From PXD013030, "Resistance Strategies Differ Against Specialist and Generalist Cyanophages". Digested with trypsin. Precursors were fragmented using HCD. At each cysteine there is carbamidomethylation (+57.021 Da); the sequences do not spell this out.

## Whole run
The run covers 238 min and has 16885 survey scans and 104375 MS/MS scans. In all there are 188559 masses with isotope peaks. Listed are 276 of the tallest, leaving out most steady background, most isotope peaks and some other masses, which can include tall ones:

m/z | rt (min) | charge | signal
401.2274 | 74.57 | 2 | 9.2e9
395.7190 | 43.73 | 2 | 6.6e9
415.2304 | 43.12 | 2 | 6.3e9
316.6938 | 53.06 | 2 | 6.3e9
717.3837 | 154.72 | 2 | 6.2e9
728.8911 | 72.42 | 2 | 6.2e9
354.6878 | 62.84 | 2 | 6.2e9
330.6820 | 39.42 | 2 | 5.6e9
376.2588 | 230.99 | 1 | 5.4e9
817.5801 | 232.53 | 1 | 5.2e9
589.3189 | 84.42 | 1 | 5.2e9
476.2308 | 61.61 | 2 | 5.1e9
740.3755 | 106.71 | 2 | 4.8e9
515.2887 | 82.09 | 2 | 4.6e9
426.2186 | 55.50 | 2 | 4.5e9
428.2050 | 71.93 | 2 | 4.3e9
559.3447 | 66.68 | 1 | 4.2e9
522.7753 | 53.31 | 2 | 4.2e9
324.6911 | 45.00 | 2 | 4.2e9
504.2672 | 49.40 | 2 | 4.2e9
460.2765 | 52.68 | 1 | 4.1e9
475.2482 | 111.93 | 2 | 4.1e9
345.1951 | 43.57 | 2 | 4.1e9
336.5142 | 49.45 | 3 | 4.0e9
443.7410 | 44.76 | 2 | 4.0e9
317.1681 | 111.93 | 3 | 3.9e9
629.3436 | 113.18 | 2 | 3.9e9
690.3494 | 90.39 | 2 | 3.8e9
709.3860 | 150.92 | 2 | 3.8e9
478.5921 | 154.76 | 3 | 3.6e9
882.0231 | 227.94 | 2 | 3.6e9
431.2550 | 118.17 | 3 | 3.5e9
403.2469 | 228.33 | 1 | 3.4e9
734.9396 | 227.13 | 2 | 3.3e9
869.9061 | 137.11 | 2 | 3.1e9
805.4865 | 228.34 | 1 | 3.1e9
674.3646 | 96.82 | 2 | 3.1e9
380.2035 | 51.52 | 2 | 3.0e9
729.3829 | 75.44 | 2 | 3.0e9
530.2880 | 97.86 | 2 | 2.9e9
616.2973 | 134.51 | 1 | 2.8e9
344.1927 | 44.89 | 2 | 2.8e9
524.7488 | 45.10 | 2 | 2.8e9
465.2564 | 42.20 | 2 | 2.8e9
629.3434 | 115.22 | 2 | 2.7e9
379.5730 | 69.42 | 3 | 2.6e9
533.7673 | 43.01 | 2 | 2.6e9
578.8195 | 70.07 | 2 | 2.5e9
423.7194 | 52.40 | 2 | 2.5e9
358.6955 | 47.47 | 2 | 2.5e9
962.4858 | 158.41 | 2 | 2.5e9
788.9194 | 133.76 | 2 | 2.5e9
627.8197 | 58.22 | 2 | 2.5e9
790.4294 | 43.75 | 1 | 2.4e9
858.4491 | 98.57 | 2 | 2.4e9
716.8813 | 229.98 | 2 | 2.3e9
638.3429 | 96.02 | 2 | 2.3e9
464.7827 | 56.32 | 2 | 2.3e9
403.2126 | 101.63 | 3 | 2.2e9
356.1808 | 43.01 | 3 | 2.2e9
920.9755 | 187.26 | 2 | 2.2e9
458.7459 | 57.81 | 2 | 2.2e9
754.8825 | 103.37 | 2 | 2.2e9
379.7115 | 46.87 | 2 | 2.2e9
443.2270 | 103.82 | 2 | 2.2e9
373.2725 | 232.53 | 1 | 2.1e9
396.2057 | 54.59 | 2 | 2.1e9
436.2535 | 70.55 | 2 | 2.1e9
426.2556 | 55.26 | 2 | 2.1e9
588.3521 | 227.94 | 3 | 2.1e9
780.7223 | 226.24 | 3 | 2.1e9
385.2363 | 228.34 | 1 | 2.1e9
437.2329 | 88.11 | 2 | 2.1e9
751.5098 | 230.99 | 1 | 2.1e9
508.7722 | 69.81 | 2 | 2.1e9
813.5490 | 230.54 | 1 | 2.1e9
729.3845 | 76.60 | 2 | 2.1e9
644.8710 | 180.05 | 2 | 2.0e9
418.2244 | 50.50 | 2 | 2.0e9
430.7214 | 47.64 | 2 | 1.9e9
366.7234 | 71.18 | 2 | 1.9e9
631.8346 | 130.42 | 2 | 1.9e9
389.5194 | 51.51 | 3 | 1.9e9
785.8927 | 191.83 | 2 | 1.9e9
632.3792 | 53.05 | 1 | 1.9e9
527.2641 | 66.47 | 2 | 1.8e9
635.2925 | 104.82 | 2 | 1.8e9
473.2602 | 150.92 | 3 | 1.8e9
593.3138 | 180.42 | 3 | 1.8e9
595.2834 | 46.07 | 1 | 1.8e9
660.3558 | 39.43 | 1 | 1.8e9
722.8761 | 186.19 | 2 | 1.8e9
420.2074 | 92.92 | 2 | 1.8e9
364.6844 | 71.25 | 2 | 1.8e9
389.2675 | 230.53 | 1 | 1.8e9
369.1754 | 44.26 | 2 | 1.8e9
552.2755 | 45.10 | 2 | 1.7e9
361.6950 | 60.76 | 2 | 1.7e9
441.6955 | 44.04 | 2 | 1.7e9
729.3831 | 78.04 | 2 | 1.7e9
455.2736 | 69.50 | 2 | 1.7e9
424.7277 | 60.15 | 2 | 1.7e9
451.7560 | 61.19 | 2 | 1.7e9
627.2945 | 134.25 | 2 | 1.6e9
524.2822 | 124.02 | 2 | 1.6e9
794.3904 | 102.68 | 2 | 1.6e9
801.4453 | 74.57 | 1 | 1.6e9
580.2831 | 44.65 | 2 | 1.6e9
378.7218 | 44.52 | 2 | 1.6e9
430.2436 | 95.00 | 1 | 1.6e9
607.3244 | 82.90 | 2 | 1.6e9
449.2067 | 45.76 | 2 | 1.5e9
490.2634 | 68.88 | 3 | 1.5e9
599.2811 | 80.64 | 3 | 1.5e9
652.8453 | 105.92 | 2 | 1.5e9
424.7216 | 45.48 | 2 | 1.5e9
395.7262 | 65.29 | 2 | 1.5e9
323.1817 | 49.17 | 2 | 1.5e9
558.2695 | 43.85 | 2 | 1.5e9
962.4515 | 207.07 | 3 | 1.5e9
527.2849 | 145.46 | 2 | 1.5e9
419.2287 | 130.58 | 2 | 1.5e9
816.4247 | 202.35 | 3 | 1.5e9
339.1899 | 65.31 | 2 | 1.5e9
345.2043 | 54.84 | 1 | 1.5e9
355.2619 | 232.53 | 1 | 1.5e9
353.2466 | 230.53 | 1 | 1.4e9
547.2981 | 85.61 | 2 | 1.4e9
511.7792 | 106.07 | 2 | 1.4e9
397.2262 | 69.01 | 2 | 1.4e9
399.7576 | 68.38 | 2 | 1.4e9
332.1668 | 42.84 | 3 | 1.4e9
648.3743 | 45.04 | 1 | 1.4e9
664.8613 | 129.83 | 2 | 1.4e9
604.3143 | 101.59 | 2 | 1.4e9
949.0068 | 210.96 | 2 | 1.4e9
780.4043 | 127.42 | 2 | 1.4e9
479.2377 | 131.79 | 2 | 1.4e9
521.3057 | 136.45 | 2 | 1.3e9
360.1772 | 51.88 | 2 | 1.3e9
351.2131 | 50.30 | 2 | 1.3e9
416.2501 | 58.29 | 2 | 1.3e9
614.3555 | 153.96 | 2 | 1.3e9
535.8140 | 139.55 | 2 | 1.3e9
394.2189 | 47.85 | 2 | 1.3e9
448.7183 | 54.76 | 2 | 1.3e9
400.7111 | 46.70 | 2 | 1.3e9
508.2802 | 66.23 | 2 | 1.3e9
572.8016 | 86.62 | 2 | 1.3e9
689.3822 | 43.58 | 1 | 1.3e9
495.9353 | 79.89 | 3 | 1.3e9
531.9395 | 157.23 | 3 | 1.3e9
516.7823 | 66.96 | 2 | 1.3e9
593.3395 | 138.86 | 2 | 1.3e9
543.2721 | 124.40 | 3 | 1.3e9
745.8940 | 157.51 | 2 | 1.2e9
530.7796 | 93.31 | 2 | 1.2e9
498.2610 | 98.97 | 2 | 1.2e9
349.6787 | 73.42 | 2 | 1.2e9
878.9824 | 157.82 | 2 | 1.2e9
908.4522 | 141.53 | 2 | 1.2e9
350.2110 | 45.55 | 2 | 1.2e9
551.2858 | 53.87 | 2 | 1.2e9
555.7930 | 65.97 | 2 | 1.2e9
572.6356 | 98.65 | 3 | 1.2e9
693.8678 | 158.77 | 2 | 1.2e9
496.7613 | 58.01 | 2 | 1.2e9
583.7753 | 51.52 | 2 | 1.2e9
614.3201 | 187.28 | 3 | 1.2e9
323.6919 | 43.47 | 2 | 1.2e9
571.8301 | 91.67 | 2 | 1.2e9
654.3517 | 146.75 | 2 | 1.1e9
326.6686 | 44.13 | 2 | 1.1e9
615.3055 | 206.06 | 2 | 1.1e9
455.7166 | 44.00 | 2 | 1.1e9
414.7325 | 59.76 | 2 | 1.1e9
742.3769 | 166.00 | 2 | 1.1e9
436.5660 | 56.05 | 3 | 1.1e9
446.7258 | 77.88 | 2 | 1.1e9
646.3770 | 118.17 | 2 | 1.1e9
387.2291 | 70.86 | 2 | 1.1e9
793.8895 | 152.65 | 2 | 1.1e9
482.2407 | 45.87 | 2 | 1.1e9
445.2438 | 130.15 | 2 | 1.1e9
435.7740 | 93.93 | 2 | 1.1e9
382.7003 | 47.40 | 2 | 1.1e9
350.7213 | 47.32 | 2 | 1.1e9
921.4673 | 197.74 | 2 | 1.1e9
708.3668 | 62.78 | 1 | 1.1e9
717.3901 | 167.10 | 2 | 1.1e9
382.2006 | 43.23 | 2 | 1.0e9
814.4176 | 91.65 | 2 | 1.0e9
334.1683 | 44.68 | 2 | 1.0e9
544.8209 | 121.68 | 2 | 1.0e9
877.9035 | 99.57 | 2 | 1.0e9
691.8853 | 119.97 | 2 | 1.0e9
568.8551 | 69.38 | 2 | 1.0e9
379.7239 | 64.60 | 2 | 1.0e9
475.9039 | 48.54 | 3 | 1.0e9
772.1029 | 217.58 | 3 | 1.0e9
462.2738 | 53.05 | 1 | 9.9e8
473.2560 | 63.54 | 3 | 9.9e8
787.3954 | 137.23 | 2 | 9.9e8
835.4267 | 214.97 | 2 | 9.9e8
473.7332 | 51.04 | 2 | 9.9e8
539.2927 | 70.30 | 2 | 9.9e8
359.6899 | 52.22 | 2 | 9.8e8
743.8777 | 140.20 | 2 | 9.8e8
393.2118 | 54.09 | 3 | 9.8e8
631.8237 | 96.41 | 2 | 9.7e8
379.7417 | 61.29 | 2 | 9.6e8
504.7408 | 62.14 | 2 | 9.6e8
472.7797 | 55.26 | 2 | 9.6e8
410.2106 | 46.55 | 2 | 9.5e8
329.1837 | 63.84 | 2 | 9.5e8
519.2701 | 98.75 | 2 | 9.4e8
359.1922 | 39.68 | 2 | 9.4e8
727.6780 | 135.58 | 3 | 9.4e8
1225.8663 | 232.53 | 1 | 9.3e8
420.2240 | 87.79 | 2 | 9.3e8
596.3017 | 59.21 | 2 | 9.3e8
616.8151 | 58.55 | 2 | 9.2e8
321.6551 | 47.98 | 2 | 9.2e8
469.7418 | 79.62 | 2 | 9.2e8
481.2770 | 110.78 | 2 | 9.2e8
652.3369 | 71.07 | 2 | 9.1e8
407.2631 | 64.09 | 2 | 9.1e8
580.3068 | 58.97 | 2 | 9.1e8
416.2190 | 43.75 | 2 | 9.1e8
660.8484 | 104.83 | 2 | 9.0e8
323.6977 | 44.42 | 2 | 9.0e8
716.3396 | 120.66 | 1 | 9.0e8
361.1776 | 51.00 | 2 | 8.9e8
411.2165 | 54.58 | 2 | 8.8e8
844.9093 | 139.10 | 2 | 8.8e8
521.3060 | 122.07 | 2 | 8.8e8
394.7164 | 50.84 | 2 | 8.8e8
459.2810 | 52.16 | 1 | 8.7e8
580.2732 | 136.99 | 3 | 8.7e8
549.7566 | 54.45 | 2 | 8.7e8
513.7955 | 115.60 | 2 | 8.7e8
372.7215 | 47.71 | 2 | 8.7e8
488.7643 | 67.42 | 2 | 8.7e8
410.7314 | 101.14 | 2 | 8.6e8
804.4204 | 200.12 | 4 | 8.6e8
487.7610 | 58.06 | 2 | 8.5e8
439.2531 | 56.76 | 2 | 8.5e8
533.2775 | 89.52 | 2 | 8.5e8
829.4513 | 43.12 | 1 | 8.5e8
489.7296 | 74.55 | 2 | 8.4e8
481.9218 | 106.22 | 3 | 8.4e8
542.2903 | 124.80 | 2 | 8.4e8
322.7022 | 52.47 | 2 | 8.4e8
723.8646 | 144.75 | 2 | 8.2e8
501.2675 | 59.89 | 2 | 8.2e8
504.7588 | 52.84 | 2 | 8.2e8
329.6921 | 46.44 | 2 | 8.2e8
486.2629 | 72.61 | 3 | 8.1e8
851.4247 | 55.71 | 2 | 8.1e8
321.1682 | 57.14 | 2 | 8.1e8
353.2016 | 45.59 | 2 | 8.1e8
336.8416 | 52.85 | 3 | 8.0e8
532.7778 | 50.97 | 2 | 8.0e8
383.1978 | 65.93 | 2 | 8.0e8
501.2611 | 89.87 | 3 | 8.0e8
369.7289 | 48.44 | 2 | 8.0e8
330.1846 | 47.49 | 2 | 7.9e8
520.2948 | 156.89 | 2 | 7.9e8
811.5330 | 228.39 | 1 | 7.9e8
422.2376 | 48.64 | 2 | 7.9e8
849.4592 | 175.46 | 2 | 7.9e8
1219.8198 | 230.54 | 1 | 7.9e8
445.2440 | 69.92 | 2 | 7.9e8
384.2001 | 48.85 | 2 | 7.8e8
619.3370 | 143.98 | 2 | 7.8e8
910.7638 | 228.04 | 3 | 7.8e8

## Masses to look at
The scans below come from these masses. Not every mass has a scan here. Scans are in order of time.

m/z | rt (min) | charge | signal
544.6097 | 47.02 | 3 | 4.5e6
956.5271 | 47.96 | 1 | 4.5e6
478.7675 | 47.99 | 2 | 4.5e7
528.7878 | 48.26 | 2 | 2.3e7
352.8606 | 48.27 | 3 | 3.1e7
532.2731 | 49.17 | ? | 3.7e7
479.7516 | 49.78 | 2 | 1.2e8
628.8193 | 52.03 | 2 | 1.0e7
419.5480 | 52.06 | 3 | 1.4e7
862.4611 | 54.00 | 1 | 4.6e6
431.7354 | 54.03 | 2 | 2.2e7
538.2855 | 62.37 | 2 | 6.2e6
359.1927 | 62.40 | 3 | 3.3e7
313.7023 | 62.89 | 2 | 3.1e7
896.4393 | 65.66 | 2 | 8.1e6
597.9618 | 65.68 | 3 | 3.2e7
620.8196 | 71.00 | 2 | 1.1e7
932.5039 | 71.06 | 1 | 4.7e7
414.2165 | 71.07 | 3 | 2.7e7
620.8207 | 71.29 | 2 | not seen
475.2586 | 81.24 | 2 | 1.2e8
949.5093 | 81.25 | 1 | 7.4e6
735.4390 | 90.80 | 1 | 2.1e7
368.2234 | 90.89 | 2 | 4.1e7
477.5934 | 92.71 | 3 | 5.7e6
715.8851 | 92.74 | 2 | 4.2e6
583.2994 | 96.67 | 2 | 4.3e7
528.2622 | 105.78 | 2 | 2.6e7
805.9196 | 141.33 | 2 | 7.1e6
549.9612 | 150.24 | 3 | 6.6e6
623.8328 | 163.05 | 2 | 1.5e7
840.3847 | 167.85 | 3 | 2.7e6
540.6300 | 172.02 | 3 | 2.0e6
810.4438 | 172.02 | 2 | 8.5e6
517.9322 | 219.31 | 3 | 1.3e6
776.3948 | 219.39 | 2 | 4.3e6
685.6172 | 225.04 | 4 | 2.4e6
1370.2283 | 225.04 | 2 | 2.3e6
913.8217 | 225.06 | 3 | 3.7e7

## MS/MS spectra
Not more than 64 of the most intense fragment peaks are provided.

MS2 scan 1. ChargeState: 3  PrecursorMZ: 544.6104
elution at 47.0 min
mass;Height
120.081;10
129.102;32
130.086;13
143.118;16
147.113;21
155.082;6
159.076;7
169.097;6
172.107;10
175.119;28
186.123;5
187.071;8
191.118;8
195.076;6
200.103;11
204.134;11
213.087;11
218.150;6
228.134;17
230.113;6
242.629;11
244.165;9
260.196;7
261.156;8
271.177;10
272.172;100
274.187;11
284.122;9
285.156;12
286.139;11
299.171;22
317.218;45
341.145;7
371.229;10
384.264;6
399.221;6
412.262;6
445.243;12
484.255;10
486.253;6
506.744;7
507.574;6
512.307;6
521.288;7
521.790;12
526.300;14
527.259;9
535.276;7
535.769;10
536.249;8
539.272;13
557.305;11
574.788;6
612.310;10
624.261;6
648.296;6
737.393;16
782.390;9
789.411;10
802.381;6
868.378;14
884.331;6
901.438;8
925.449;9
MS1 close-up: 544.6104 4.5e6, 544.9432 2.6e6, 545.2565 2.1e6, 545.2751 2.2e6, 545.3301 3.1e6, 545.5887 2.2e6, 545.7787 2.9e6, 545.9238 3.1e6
Fragment annotation: 175.119 is y1 +R, 272.172 is y2 +P, 484.255 is y4 +PD, 242.629 is y4^2, 612.310 is y6 +GA, 737.393 is b7, 539.272 is b11^2, 574.788 is b12^2 +A, 284.122 is internal DAP, 341.145 is internal DAPG
Proposed peptide: KVVHSDAPGEGAPDPR - very likely

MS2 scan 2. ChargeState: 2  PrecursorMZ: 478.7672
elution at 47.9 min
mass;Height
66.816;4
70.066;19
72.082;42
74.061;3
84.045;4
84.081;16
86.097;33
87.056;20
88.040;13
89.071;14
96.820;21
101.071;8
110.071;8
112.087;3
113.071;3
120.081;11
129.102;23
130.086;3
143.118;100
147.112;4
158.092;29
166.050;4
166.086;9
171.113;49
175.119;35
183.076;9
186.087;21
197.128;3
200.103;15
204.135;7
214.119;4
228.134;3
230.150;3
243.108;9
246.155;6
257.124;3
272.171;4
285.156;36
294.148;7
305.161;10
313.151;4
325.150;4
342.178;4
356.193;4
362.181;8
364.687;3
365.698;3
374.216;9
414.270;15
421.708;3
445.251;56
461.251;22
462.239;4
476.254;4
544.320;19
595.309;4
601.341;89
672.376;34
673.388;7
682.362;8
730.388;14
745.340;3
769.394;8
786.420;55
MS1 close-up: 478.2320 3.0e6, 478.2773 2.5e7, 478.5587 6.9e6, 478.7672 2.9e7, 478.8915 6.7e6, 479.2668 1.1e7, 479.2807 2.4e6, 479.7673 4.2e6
Fragment annotation: 175.119 is y1 +R, 246.155 is y2 +A, 374.216 is y3 +Q, 445.251 is y4 +A, 544.320 is y5 +V, 601.341 is y6 +G, 672.376 is y7 +A, 786.420 is y8 +N, 171.113 is b2 +AV, 285.156 is b3 +N, 356.193 is b4 +A, 158.092 is y1-NH3, 769.394 is y8-NH3, 143.118 is a2, 186.087 is internal NA, 200.103 is internal AQ, 214.119 is internal VN, 228.134 is internal AGV, 243.108 is internal NAG, 342.178 is internal VNAG, 72.082 is imm V, 84.045 is imm Q-NH3, 87.056 is imm N, 101.071 is imm Q, 112.087 is imm R-NH3
Proposed peptide: AVNAGVAQAR - near certain

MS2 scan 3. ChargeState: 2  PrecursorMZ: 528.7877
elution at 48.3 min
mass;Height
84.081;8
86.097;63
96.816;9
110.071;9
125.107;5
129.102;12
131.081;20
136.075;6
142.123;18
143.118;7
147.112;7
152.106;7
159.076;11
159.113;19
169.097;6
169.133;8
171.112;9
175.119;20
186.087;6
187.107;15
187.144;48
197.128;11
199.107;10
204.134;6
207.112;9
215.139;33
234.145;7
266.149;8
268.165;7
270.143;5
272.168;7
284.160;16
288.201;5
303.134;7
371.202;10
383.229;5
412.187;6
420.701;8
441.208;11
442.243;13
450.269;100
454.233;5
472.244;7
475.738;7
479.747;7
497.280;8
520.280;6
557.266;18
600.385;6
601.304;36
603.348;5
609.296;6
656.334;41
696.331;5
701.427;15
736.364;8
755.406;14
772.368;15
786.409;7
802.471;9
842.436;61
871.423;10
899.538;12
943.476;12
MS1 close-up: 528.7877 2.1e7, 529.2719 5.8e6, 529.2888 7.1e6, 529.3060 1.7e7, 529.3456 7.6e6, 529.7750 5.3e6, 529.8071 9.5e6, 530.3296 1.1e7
Fragment annotation: 147.112 is y1 +K, 234.145 is y2 +S, 371.202 is y3 +H, 442.243 is y4 +A, 557.266 is y5 +D, 656.334 is y6 +V, 755.406 is y7 +V, 842.436 is y8 +S, 943.476 is y9 +T, 472.244 is y9^2, 215.139 is b2 +LT, 129.102 is y1-H2O, 197.128 is b2-H2O, 284.160 is b3-H2O, 383.229 is b4-H2O, 187.144 is a2, 520.280 is p-NH3^2, 159.113 is internal SV-CO, 169.097 is internal SV-H2O, 187.107 is internal SV, 84.081 is imm K-NH3, 86.097 is imm L/I, 110.071 is imm H
Proposed peptide: LTSVVDAHSK - near certain

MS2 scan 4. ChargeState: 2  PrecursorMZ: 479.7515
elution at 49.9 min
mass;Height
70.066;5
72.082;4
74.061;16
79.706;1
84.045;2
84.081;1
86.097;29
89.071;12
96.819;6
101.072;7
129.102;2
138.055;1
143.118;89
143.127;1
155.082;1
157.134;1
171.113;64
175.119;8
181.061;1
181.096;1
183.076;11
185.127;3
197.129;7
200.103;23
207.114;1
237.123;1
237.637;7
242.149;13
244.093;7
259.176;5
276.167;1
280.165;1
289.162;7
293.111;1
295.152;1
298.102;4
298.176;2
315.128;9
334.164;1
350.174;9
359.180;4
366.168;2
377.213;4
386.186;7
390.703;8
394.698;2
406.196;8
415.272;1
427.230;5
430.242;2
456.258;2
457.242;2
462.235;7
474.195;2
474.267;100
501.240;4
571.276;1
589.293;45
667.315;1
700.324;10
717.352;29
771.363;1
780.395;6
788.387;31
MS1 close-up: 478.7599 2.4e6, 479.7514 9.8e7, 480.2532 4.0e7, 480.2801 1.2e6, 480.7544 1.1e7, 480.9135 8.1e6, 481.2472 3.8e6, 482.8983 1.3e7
Fragment annotation: 175.119 is y1 +R, 276.167 is y2 +T, 377.213 is y3 +T, 474.267 is y4 +P, 237.637 is y4^2, 589.293 is y5 +D, 295.152 is y5^2, 717.352 is y6 +Q, 359.180 is y6^2, 788.387 is y7 +A, 394.698 is y7^2, 171.113 is b2 +GL, 242.149 is b3 +A, 456.258 is y4-H2O, 457.242 is y4-NH3, 700.324 is y6-NH3, 350.174 is y6-H2O^2, 771.363 is y7-NH3, 386.186 is y7-NH3^2, 143.118 is a2, 157.134 is internal LA-CO, 185.127 is internal LA, 200.103 is internal AQ, 244.093 is internal QD, 315.128 is internal AQD, 70.066 is imm P, 74.061 is imm T, 84.045 is imm Q-NH3, 86.097 is imm L/I, 101.072 is imm Q
Proposed peptide: GLAQDPTTR - near certain

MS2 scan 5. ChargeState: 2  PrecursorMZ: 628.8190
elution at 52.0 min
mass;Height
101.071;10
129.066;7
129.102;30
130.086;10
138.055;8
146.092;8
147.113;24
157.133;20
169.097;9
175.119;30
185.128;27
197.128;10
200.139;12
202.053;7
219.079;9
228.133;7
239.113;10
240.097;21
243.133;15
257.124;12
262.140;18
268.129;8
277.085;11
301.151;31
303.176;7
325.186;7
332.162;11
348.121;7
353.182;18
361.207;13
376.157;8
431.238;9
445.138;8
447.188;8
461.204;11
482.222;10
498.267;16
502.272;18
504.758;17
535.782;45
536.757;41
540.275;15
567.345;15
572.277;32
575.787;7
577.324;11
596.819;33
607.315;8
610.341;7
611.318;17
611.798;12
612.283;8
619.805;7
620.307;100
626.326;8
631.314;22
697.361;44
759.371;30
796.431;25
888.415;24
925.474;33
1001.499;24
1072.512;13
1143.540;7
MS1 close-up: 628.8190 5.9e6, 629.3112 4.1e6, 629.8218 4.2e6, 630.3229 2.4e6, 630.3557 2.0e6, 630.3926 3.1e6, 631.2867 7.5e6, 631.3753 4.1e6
Fragment annotation: 147.113 is y1 +K, 262.140 is y2 +D, 361.207 is y3 +V, 498.267 is y4 +H, 626.326 is y5 +Q, 697.361 is y6 +A, 796.431 is y7 +V, 925.474 is y8 +E, 1072.512 is y9 +M[Oxidation], 536.757 is y9^2, 1143.540 is y10 +A, 572.277 is y10^2, 185.128 is b2 +IA, 332.162 is b3 +M[Oxidation], 461.204 is b4 +E, 631.314 is b6 +VA, 759.371 is b7 +Q, 129.102 is y1-H2O, 130.086 is y1-NH3, 504.758 is y9-CH4SO^2, 540.275 is y10-CH4SO^2, 157.133 is a2, 596.819 is p-CH4SO^2, 620.307 is p-NH3^2, 219.079 is internal AM[Oxidation], 277.085 is internal M[Oxidation]E, 348.121 is internal AM[Oxidation]E, 376.157 is internal M[Oxidation]EV, 447.188 is internal AM[Oxidation]EV, 101.071 is imm Q
Proposed peptide: IAM[Oxidation]EVAQHVDK - near certain

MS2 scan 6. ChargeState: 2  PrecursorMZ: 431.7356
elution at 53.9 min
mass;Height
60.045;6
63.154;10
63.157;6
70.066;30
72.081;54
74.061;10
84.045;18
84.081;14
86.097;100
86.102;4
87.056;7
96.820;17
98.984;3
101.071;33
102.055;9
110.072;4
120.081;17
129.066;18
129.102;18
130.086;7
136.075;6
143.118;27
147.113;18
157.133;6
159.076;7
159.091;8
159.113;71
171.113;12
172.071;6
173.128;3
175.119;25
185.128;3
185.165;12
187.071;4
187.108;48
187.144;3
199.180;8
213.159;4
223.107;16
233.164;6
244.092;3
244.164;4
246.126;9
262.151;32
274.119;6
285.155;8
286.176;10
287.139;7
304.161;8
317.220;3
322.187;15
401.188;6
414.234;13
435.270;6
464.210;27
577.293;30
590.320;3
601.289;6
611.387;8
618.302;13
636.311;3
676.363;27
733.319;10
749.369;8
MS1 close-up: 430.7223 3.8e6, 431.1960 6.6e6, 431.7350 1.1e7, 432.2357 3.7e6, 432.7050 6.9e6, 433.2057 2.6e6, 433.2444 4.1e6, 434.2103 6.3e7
Fragment annotation: 175.119 is y1 +R, 262.151 is y2 +S, 464.210 is y4 +SD, 577.293 is y5 +L, 676.363 is y6 +V, 187.108 is b2 +SV, 286.176 is b3 +V, 60.045 is a1, 159.113 is a2, 185.165 is internal VL-CO, 213.159 is internal VL, 72.081 is imm V, 86.097 is imm L/I
Proposed peptide: SVVLSDSR - near certain

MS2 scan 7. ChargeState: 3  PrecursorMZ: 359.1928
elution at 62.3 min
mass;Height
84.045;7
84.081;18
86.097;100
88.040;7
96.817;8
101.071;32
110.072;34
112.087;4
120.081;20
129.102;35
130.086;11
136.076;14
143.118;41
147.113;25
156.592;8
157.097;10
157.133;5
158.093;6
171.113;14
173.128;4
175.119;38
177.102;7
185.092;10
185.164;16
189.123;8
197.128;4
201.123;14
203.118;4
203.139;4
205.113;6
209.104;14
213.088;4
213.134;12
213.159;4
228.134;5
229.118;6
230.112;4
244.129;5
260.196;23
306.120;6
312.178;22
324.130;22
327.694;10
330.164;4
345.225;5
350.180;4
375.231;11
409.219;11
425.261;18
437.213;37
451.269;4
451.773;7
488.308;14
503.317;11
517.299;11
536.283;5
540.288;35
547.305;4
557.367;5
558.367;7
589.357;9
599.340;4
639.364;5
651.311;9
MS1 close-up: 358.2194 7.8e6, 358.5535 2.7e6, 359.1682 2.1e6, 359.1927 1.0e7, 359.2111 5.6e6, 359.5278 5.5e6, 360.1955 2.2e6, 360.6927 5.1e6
Fragment annotation: 175.119 is y1 +R, 312.178 is y2 +H, 156.592 is y2^2, 425.261 is y3 +L, 213.134 is y3^2, 540.288 is y4 +D, 209.104 is b2 +HA, 324.130 is b3 +D, 437.213 is b4 +I, 536.283 is b5 +V, 651.311 is b6 +D, 158.093 is y1-NH3, 306.120 is b3-H2O, 409.219 is a4, 185.164 is internal IV-CO, 201.123 is internal DI-CO, 213.159 is internal IV, 229.118 is internal DI, 86.097 is imm L/I, 88.040 is imm D, 110.072 is imm H, 112.087 is imm R-NH3
Proposed peptide: HADIVDLHR - near certain

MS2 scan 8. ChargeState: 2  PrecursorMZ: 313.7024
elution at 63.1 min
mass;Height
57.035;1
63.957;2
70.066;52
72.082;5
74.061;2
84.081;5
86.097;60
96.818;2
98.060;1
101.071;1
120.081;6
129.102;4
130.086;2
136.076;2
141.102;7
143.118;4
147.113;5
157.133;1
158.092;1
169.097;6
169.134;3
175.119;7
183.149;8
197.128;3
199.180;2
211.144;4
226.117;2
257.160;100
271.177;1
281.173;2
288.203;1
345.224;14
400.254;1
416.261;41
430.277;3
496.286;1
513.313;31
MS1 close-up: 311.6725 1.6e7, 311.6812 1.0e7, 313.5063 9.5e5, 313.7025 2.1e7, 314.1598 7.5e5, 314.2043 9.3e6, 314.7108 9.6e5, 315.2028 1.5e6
Fragment annotation: none
Proposed peptide: no peptide assigned

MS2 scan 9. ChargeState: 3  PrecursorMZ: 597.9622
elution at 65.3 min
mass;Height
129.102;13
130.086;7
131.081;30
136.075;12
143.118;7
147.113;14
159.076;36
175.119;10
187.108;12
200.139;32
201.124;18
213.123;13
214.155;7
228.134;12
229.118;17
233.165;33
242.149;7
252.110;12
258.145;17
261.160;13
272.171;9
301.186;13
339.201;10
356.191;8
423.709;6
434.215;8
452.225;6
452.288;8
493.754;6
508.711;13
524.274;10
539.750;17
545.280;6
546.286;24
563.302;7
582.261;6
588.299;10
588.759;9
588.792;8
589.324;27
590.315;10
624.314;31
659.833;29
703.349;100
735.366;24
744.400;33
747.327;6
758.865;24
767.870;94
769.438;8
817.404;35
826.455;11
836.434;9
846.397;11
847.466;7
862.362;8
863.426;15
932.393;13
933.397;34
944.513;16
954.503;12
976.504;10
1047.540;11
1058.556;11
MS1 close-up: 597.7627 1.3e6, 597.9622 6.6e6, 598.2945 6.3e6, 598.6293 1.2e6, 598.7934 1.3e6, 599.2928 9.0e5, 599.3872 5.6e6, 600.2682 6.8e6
Fragment annotation: 147.113 is y1 +K, 590.315 is y6, 847.466 is y8 +TR, 976.504 is y9 +E, 1047.540 is y10 +A, 524.274 is y10^2, 588.792 is y11^2 +E, 624.314 is y12^2 +A, 659.833 is y13^2 +A, 703.349 is y14^2 +S, 767.870 is y15^2 +E, 817.404 is y16^2 +V, 159.076 is b2 +SA, 258.145 is b3 +V, 129.102 is y1-H2O, 130.086 is y1-NH3, 200.139 is y2-H2O, 201.124 is y2-NH3, 758.865 is y15-H2O^2, 131.081 is a2, 229.118 is internal VE
Proposed peptide: SAVESAAEAETRPSTSAK - near certain

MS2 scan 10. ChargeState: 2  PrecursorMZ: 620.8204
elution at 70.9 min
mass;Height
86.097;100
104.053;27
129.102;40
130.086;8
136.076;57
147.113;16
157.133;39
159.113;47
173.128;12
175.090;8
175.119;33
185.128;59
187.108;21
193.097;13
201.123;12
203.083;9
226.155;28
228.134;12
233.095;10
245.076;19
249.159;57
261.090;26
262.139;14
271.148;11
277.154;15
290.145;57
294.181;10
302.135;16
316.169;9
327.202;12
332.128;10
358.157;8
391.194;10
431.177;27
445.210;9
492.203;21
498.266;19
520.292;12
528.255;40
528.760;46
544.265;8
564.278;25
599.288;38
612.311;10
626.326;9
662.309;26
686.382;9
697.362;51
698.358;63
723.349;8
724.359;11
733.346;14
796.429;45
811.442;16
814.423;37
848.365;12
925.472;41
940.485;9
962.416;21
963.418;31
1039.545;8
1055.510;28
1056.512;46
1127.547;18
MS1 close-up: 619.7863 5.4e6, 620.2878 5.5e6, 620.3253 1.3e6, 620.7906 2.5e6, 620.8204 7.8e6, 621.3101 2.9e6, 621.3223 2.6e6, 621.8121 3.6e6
Against scan 5, the neutral mass is about 16.00 Da lighter. Shared peaks include that scan's b2, y1, y2, y4, y5, y6, y7 and y8. Moved by the same mass, divided by the ion's charge: that scan's b3 to 316.169, b4 to 445.210, y9 to 1056.512, y9^2 to 528.760, y10 to 1127.547.
Fragment annotation: 147.113 is y1 +K, 262.139 is y2 +D, 498.266 is y4 +HV, 626.326 is y5 +Q, 697.362 is y6 +A, 796.429 is y7 +V, 925.472 is y8 +E, 1056.512 is y9 +M, 528.760 is y9^2, 1127.547 is y10 +A, 564.278 is y10^2, 185.128 is b2 +IA, 316.169 is b3 +M, 445.210 is b4 +E, 129.102 is y1-H2O, 130.086 is y1-NH3, 157.133 is a2, 612.311 is p-NH3^2, 332.128 is internal AME, 86.097 is imm L/I, 104.053 is imm M
Proposed peptide: IAMEVAQHVDK - near certain
Likely co-fragmented peptide: SVDEIVAHTDR, 2+, precursor 621.31. Ions: 175.119 is y1, 187.108 is b2, 290.145 is y2, 302.135 is b3, 391.194 is y3, 431.177 is b4, 528.255 is y4, 599.288 is y5, 698.358 is y6, 811.442 is y7, 940.485 is y8, 1055.510 is y9

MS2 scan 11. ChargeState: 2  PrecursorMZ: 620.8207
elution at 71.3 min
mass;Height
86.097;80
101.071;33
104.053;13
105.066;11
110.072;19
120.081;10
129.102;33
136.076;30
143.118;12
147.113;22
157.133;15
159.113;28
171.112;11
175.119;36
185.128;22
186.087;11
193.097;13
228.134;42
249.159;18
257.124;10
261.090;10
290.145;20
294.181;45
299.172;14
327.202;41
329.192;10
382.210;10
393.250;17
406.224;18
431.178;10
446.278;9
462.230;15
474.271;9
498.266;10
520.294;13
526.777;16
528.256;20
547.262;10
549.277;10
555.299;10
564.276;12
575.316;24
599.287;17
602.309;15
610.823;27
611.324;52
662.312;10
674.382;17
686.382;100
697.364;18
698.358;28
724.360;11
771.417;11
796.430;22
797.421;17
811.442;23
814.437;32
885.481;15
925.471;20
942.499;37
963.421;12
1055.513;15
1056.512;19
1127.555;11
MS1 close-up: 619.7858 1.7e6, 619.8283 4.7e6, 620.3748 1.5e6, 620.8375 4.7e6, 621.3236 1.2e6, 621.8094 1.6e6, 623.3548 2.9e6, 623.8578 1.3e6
The same precursor as scan 10 and at about the same time. Shared peaks include that scan's y1, y4, y6, y7, y8, y9, y10 and y10^2.
Fragment annotation: 147.113 is y1 +K, 498.266 is y4 +HVD, 697.364 is y6 +AQ, 796.430 is y7 +V, 925.471 is y8 +E, 1056.512 is y9 +M, 1127.555 is y10 +A, 564.276 is y10^2, 185.128 is b2 +IA, 129.102 is y1-H2O, 157.133 is a2, 86.097 is imm L/I, 101.071 is imm Q, 104.053 is imm M, 110.072 is imm H
Proposed peptide: IAMEVAQHVDK - near certain
Likely co-fragmented peptide: LGQGAQPTDVVR, 2+, precursor 620.84. Ions: 171.112 is b2, 175.119 is y1, 299.172 is b3, 686.382 is y6, 814.437 is y7, 885.481 is y8, 942.499 is y9

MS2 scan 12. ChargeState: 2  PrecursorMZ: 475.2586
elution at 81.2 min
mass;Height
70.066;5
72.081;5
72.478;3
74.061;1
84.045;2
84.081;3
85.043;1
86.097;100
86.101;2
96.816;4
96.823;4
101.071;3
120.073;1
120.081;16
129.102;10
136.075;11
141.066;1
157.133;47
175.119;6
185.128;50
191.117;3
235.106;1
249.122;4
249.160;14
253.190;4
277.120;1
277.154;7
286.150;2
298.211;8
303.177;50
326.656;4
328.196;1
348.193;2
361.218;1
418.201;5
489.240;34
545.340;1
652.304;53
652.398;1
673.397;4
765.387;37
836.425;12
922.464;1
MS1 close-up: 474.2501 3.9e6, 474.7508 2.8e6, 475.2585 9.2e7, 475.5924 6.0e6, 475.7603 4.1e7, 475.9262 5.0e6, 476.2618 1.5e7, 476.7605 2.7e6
Fragment annotation: 175.119 is y1 +R, 303.177 is y2 +Q, 418.201 is y3 +D, 489.240 is y4 +A, 652.304 is y5 +Y, 326.656 is y5^2, 765.387 is y6 +L, 836.425 is y7 +A, 185.128 is b2 +LA, 298.211 is b3 +L, 286.150 is y2-NH3, 157.133 is a2, 235.106 is internal YA, 249.160 is internal LY-CO, 277.154 is internal LY, 348.193 is internal ALY, 84.045 is imm Q-NH3, 86.097 is imm L/I, 101.071 is imm Q, 136.075 is imm Y
Proposed peptide: LALYADQR - near certain

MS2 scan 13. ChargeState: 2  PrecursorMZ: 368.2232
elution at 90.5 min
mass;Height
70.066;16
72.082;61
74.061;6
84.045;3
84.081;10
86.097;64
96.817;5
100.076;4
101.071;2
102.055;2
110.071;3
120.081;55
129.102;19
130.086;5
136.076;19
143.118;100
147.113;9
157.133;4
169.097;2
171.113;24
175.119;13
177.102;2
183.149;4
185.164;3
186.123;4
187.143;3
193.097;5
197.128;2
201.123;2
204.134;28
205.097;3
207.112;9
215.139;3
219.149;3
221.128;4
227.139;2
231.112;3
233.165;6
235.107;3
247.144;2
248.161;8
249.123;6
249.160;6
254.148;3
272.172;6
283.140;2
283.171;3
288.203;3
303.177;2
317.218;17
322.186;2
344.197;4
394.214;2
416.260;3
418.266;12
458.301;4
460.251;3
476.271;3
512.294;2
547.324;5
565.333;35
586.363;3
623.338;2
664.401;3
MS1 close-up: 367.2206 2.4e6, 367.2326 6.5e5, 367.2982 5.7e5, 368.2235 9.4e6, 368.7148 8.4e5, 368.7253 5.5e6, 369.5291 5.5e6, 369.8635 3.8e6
Fragment annotation: 147.113 is y1 +K, 204.134 is y2 +G, 317.218 is y3 +I, 418.266 is y4 +T, 565.333 is y5 +F, 283.171 is y5^2, 664.401 is y6 +V, 171.113 is b2 +AV, 129.102 is y1-H2O, 130.086 is y1-NH3, 186.123 is y2-H2O, 201.123 is y4-NH3^2, 547.324 is y5-H2O, 143.118 is a2, 187.143 is internal TI-CO, 197.128 is internal TI-H2O, 215.139 is internal TI, 219.149 is internal VF-CO, 221.128 is internal FT-CO, 231.112 is internal FT-H2O, 247.144 is internal VF, 249.123 is internal FT, 72.082 is imm V, 74.061 is imm T, 84.081 is imm K-NH3, 86.097 is imm L/I, 120.081 is imm F
Proposed peptide: AVFTIGK - near certain

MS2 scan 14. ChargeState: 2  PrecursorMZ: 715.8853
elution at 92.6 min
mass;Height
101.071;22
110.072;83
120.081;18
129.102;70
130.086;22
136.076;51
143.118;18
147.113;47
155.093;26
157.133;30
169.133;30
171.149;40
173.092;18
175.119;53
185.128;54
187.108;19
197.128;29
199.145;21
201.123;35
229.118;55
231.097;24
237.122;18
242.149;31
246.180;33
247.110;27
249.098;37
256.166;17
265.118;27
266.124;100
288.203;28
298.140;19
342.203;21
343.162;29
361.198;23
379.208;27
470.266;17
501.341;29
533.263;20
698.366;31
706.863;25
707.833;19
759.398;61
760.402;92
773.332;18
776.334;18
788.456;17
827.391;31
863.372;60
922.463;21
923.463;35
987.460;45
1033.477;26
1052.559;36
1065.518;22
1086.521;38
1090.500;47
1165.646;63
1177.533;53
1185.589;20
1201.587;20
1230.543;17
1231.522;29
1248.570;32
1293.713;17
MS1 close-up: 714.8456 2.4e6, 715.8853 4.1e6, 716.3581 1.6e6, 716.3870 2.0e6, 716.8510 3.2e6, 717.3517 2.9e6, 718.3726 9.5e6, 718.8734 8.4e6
Fragment annotation: 147.113 is y1 +K, 246.180 is y2 +V, 501.341 is y5 +GVV, 788.456 is y8 +ATD, 1052.559 is y10 +TY, 1165.646 is y11 +L, 1293.713 is y12 +Q, 266.124 is b2 +HQ, 379.208 is b3 +L, 987.460 is b9, 1086.521 is b10 +V, 1185.589 is b11 +V, 129.102 is y1-H2O, 130.086 is y1-NH3, 249.098 is b2-NH3, 361.198 is b3-H2O, 256.166 is internal GVV, 101.071 is imm Q, 110.072 is imm H, 136.076 is imm Y
Proposed peptide: HQLTYATDGVVVK - near certain

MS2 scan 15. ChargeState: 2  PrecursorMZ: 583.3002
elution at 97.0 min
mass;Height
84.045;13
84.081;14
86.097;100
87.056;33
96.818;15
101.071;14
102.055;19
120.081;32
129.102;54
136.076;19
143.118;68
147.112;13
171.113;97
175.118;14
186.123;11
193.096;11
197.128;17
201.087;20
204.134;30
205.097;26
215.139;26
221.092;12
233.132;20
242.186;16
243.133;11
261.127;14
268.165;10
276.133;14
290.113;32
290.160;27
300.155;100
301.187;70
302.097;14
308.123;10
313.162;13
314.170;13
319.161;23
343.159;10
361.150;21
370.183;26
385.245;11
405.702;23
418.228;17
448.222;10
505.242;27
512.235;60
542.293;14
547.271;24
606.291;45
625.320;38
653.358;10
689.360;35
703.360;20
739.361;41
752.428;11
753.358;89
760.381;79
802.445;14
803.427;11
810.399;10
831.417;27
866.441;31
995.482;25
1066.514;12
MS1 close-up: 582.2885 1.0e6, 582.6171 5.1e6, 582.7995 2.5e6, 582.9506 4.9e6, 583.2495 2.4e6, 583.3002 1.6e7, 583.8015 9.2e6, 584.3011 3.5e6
Fragment annotation: 147.112 is y1 +K, 204.134 is y2 +G, 301.187 is y3 +P, 448.222 is y4 +M[Oxidation], 505.242 is y5 +G, 606.291 is y6 +T, 753.358 is y7 +F, 866.441 is y8 +I, 995.482 is y9 +E, 1066.514 is y10 +A, 171.113 is b2 +VA, 300.155 is b3 +E, 129.102 is y1-H2O, 186.123 is y2-H2O, 689.360 is y7-CH4SO, 802.445 is y8-CH4SO, 542.293 is b5-H2O, 143.118 is a2, 201.087 is internal AE, 215.139 is internal EI-CO, 243.133 is internal EI, 314.170 is internal AEI, 84.045 is imm E-H2O, 84.081 is imm K-NH3, 86.097 is imm L/I, 102.055 is imm E, 120.081 is imm F
Proposed peptide: VAEIFTGM[Oxidation]PGK - near certain

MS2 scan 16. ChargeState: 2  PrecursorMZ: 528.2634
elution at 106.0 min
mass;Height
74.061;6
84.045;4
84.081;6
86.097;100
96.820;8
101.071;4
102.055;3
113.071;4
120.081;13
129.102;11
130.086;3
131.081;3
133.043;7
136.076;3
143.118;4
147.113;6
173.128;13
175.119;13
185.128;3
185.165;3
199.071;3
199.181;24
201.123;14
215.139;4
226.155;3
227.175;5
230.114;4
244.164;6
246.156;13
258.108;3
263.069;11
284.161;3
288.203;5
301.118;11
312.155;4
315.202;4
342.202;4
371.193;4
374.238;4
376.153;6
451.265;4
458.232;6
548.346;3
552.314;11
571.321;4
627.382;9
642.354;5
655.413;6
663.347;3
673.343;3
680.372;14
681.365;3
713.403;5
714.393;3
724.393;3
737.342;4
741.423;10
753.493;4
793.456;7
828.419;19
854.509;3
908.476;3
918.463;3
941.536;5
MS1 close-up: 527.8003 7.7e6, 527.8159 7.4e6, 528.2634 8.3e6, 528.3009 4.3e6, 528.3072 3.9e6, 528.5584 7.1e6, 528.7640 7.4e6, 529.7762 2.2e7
Fragment annotation: 175.119 is y1 +R, 288.203 is y2 +I, 451.265 is y3 +Y, 552.314 is y4 +T, 680.372 is y5 +Q, 793.456 is y6 +L, 908.476 is y7 +D, 263.069 is b2 +M[Oxidation]D, 376.153 is b3 +L, 663.347 is y5-NH3, 199.071 is b2-CH4SO, 312.155 is b3-CH4SO, 74.061 is imm T, 84.045 is imm Q-NH3, 86.097 is imm L/I, 101.071 is imm Q, 136.076 is imm Y
Proposed peptide: M[Oxidation]DLQTYIR - near certain
Likely co-fragmented peptide: LIDAALPDAR, 2+, precursor 527.80. Ions: 227.175 is b2, 246.156 is y2, 342.202 is b3, 458.232 is y4, 571.321 is y5, 642.354 is y6, 828.419 is y8

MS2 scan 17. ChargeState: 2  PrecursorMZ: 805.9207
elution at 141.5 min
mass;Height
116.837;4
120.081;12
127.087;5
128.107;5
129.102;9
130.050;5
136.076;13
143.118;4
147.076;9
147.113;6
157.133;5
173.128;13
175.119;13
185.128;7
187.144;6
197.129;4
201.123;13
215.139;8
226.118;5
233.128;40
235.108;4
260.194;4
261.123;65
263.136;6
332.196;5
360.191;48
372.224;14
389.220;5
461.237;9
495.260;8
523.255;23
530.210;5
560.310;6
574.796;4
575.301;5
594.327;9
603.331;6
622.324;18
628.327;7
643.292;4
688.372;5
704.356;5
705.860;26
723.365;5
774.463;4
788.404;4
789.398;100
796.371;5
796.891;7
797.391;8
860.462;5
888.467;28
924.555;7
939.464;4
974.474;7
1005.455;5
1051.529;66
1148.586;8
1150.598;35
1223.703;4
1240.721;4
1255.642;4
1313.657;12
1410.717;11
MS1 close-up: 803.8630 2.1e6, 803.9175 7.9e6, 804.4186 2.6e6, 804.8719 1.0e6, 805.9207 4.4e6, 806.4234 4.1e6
Fragment annotation: 147.113 is y1 +K, 260.194 is y2 +L, 789.398 is y7, 888.467 is y8 +V, 1051.529 is y9 +Y, 1150.598 is y10 +V, 1313.657 is y11 +Y, 1410.717 is y12 +P, 705.860 is y12^2, 201.123 is b2 +VT, 461.237 is b4 +PY, 560.310 is b5 +V, 723.365 is b6 +Y, 129.102 is y1-H2O, 173.128 is a2, 197.129 is internal VP, 233.128 is internal PY-CO, 261.123 is internal PY, 360.191 is internal PYV, 523.255 is internal PYVY, 530.210 is internal PSSEE, 622.324 is internal PYVYV, 643.292 is internal PSSEEL, 136.076 is imm Y
Proposed peptide: VTPYVYVPSSEELK - near certain

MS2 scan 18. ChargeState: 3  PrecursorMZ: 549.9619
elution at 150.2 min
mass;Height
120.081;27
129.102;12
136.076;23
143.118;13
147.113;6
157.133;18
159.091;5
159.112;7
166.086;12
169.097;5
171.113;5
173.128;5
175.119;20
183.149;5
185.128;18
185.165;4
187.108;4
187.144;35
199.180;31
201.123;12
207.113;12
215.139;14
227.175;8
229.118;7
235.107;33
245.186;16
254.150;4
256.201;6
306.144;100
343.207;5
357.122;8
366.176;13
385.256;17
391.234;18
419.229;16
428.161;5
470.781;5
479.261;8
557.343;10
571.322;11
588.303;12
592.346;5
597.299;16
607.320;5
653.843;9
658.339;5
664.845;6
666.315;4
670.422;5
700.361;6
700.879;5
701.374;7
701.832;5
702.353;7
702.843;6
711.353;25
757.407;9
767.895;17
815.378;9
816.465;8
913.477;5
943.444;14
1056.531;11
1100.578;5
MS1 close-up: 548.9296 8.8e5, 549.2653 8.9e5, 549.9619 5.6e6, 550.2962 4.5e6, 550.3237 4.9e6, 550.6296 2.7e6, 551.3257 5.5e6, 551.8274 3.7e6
Fragment annotation: 175.119 is y1 +R, 385.256 is y3 +PL, 571.322 is y5 +GE, 700.361 is y6 +E, 943.444 is y8 +QD, 1056.531 is y9 +L, 597.299 is y10^2 +H, 653.843 is y11^2 +L, 711.353 is y12^2 +D, 767.895 is y13^2 +L, 227.175 is b2 +LL, 592.346 is b5 +DLH, 702.353 is y12-H2O^2, 702.843 is y12-NH3^2, 816.465 is b7-NH3, 199.180 is a2, 366.176 is internal DLH, 479.261 is internal LDLH
Proposed peptide: LLDLHLQDEGEPLR - near certain

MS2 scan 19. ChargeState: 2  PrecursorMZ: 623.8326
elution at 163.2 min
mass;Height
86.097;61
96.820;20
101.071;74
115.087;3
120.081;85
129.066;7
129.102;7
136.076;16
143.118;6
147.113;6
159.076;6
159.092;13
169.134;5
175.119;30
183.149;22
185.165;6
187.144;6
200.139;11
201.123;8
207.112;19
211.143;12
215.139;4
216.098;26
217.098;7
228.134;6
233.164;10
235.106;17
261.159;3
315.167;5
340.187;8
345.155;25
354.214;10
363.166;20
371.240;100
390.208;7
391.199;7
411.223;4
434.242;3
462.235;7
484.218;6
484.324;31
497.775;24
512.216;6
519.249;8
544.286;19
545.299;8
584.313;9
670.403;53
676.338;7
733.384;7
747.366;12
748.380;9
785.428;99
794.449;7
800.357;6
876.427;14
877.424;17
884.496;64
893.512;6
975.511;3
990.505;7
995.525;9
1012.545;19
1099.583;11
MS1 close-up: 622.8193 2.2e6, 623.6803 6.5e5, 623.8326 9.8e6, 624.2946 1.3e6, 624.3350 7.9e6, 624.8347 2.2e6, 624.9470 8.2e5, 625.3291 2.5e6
Fragment annotation: 175.119 is y1 +R, 371.240 is y3 +PV, 484.324 is y4 +I, 670.403 is y5 +W, 785.428 is y6 +D, 884.496 is y7 +V, 1099.583 is y9 +SQ, 235.106 is b2 +FS, 363.166 is b3 +Q, 462.235 is b4 +V, 876.427 is b7 +DWI, 354.214 is y3-NH3, 434.242 is y7-NH3^2, 995.525 is y8-NH3, 497.775 is y8-H2O^2, 217.098 is b2-H2O, 345.155 is b3-H2O, 207.112 is a2, 183.149 is internal IP-CO, 200.139 is internal QV-CO, 211.143 is internal IP, 216.098 is internal SQ, 228.134 is internal QV, 315.167 is internal SQV, 86.097 is imm L/I, 101.071 is imm Q, 120.081 is imm F, 159.092 is imm W
Proposed peptide: FSQVDWIPVR - near certain

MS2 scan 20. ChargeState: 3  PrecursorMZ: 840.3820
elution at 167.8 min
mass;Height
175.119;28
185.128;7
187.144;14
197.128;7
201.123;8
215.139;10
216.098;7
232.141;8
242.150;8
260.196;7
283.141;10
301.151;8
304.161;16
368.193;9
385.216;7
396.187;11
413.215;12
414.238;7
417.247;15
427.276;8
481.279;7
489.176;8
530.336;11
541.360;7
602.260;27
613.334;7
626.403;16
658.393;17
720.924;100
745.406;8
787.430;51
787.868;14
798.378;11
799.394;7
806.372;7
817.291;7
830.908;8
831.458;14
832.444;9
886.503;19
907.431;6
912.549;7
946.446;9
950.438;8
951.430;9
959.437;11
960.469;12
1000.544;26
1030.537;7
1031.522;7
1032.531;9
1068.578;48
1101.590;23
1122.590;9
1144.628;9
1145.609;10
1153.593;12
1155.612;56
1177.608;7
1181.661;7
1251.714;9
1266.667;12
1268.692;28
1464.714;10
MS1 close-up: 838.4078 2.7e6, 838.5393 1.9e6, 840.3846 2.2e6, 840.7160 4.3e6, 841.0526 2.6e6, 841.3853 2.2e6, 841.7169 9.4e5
Fragment annotation: 175.119 is y1 +R, 304.161 is y2 +E, 417.247 is y3 +L, 530.336 is y4 +L, 658.393 is y5 +Q, 787.430 is y6 +E, 886.503 is y7 +V, 1000.544 is y8 +N, 1101.590 is y9 +T, 787.868 is y13^2, 959.437 is y16^2 +PVM[Oxidation], 185.128 is b2 +LA, 242.150 is b3 +G, 602.260 is b6 +CEA, 798.378 is b8 +PV, 385.216 is y6-H2O^2, 950.438 is y16-H2O^2
Proposed peptide: LAGCEAPVM[Oxidation]DDNETNVEQLLER - near certain
Likely co-fragmented peptide: GGQGLISPNAAELLQGR, 2+, precursor 840.96. Ions: 232.141 is y2, 413.215 is b5, 613.334 is b7, 1068.578 is y10, 1155.612 is y11, 1268.692 is y12

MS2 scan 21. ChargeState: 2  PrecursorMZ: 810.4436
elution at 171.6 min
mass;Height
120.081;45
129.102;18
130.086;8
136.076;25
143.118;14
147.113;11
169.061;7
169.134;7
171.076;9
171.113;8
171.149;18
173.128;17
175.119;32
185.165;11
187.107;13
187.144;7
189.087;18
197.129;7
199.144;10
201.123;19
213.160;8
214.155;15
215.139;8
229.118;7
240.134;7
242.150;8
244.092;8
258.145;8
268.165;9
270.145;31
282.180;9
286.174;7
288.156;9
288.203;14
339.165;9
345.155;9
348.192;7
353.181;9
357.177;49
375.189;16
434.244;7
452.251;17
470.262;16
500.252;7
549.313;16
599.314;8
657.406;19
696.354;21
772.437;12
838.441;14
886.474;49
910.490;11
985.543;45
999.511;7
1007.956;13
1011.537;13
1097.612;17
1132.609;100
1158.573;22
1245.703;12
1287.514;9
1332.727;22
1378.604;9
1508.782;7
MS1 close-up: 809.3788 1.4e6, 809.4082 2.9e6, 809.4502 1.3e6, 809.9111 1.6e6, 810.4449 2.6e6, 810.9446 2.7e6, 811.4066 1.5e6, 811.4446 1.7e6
Fragment annotation: 175.119 is y1 +R, 288.203 is y2 +L, 657.406 is y5 +QQI, 772.437 is y6 +D, 886.474 is y7 +N, 985.543 is y8 +V, 1132.609 is y9 +F, 1245.703 is y10 +I, 1332.727 is y11 +S, 189.087 is b2 +ST, 288.156 is b3 +V, 375.189 is b4 +S, 171.076 is b2-H2O, 270.145 is b3-H2O, 357.177 is b4-H2O, 470.262 is b5-H2O, 173.128 is internal TV-CO, 187.107 is internal VS, 201.123 is internal TV, 214.155 is internal QI-CO, 242.150 is internal QI, 244.092 is internal DQ, 348.192 is internal SIF, 120.081 is imm F
Proposed peptide: STVSIFVNDQQILR - near certain

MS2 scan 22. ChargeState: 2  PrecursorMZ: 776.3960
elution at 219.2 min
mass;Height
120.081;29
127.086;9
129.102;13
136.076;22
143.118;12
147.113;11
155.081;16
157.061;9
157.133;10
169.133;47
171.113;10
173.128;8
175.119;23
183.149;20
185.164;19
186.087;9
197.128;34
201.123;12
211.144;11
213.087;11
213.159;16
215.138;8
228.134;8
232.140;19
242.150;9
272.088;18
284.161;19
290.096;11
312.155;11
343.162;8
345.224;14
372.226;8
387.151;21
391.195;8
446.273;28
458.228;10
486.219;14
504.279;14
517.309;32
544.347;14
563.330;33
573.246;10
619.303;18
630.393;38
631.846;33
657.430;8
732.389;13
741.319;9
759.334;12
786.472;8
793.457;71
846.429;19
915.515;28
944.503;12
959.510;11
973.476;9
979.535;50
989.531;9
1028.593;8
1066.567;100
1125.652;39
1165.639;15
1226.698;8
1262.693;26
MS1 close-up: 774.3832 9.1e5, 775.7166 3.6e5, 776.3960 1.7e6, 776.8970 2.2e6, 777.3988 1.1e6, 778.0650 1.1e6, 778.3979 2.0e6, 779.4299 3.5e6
Fragment annotation: 175.119 is y1 +R, 232.140 is y2 +G, 345.224 is y3 +I, 446.273 is y4 +T, 517.309 is y5 +A, 630.393 is y6 +L, 793.457 is y7 +Y, 979.535 is y8 +W, 1066.567 is y9 +S, 1165.639 is y10 +V, 1262.693 is y11 +P, 631.846 is y11^2, 290.096 is b3 +SSD, 387.151 is b4 +P, 486.219 is b5 +V, 573.246 is b6 +S, 759.334 is b7 +W, 157.061 is b2-H2O, 272.088 is b3-H2O, 741.319 is b7-H2O, 458.228 is a5, 143.118 is internal IG-CO, 169.133 is internal PV-CO, 171.113 is internal IG, 197.128 is internal PV, 213.087 is internal DP, 215.138 is internal TI, 284.161 is internal PVS, 312.155 is internal DPV, 136.076 is imm Y
Proposed peptide: SSDPVSWYLATIGR - near certain

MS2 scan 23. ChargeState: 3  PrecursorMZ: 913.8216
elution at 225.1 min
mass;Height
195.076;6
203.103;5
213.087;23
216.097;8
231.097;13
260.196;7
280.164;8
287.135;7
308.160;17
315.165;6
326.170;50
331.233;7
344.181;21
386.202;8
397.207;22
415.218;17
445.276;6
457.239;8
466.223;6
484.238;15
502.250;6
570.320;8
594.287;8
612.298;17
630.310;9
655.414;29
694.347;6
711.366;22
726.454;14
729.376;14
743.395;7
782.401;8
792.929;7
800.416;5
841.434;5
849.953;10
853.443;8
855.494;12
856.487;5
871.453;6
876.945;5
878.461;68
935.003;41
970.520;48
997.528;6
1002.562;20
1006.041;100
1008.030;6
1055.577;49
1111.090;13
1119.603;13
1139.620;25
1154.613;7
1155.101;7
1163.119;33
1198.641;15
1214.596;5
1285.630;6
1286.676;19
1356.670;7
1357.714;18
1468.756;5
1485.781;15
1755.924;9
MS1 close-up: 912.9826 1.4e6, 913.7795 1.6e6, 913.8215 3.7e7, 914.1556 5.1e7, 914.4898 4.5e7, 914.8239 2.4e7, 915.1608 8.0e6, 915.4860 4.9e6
Fragment annotation: 260.196 is y2 +LK, 331.233 is y3 +A, 445.276 is y4 +N, 655.414 is y6 +PL, 726.454 is y7 +A, 855.494 is y8 +E, 1002.562 is y9 +F, 1139.620 is y10 +H, 1286.676 is y11 +F, 1357.714 is y12 +A, 1485.781 is y13 +Q, 743.395 is y13^2, 792.929 is y14^2 +V, 849.953 is y15^2 +N, 1755.924 is y16 +G, 878.461 is y16^2, 935.003 is y17^2 +L, 970.520 is y18^2 +A, 1006.041 is y19^2 +A, 1055.577 is y20^2 +V, 1119.603 is y21^2 +Q, 1163.119 is y22^2 +S, 1198.641 is y23^2 +A, 231.097 is b2 +ET, 344.181 is b3 +L, 415.218 is b4 +A, 502.250 is b5 +S, 630.310 is b6 +Q, 729.376 is b7 +V, 800.416 is b8 +A, 871.453 is b9 +A, 1468.756 is y13-NH3, 841.434 is y15-NH3^2, 997.528 is y19-NH3^2, 1111.090 is y21-NH3^2, 1154.613 is y22-NH3^2, 213.087 is b2-H2O, 326.170 is b3-H2O, 397.207 is b4-H2O, 484.238 is b5-H2O, 612.298 is b6-H2O, 711.366 is b7-H2O, 782.401 is b8-H2O, 853.443 is b9-H2O, 203.103 is a2, 216.097 is internal SQ, 287.135 is internal ASQ, 315.165 is internal SQV, 386.202 is internal ASQV
Proposed peptide: ETLASQVAALGNVQAFHFEAPLNALK - near certain

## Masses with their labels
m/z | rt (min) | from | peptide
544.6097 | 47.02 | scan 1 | KVVHSDAPGEGAPDPR
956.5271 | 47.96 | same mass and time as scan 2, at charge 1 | AVNAGVAQAR
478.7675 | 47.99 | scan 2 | AVNAGVAQAR
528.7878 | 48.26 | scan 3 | LTSVVDAHSK
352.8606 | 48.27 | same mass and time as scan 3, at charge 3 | LTSVVDAHSK
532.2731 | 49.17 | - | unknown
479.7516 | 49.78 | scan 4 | GLAQDPTTR
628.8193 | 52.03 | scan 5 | IAM[Oxidation]EVAQHVDK
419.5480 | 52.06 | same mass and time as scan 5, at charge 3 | IAM[Oxidation]EVAQHVDK
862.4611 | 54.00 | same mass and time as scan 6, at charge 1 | SVVLSDSR
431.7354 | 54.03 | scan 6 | SVVLSDSR
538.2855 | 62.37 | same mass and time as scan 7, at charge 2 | HADIVDLHR
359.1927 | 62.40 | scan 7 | HADIVDLHR
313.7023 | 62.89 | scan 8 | unknown
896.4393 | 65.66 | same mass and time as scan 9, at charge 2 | SAVESAAEAETRPSTSAK
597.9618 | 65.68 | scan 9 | SAVESAAEAETRPSTSAK
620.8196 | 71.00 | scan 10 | IAMEVAQHVDK
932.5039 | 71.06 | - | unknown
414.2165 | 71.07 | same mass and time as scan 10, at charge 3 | IAMEVAQHVDK
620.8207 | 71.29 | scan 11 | IAMEVAQHVDK
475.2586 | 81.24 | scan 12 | LALYADQR
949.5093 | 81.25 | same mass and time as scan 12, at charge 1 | LALYADQR
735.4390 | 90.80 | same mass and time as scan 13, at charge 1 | AVFTIGK
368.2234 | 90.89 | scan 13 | AVFTIGK
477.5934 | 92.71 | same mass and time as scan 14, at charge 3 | HQLTYATDGVVVK
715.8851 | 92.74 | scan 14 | HQLTYATDGVVVK
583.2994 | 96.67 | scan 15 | VAEIFTGM[Oxidation]PGK
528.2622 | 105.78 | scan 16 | M[Oxidation]DLQTYIR
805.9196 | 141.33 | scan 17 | VTPYVYVPSSEELK
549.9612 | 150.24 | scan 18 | LLDLHLQDEGEPLR
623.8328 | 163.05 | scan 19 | FSQVDWIPVR
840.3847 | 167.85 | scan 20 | LAGCEAPVM[Oxidation]DDNETNVEQLLER
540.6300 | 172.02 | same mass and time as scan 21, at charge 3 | STVSIFVNDQQILR
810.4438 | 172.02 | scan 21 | STVSIFVNDQQILR
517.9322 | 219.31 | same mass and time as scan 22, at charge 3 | SSDPVSWYLATIGR
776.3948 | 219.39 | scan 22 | SSDPVSWYLATIGR
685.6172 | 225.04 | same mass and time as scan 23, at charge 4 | ETLASQVAALGNVQAFHFEAPLNALK
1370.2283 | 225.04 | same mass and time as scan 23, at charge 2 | ETLASQVAALGNVQAFHFEAPLNALK
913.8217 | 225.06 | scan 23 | ETLASQVAALGNVQAFHFEAPLNALK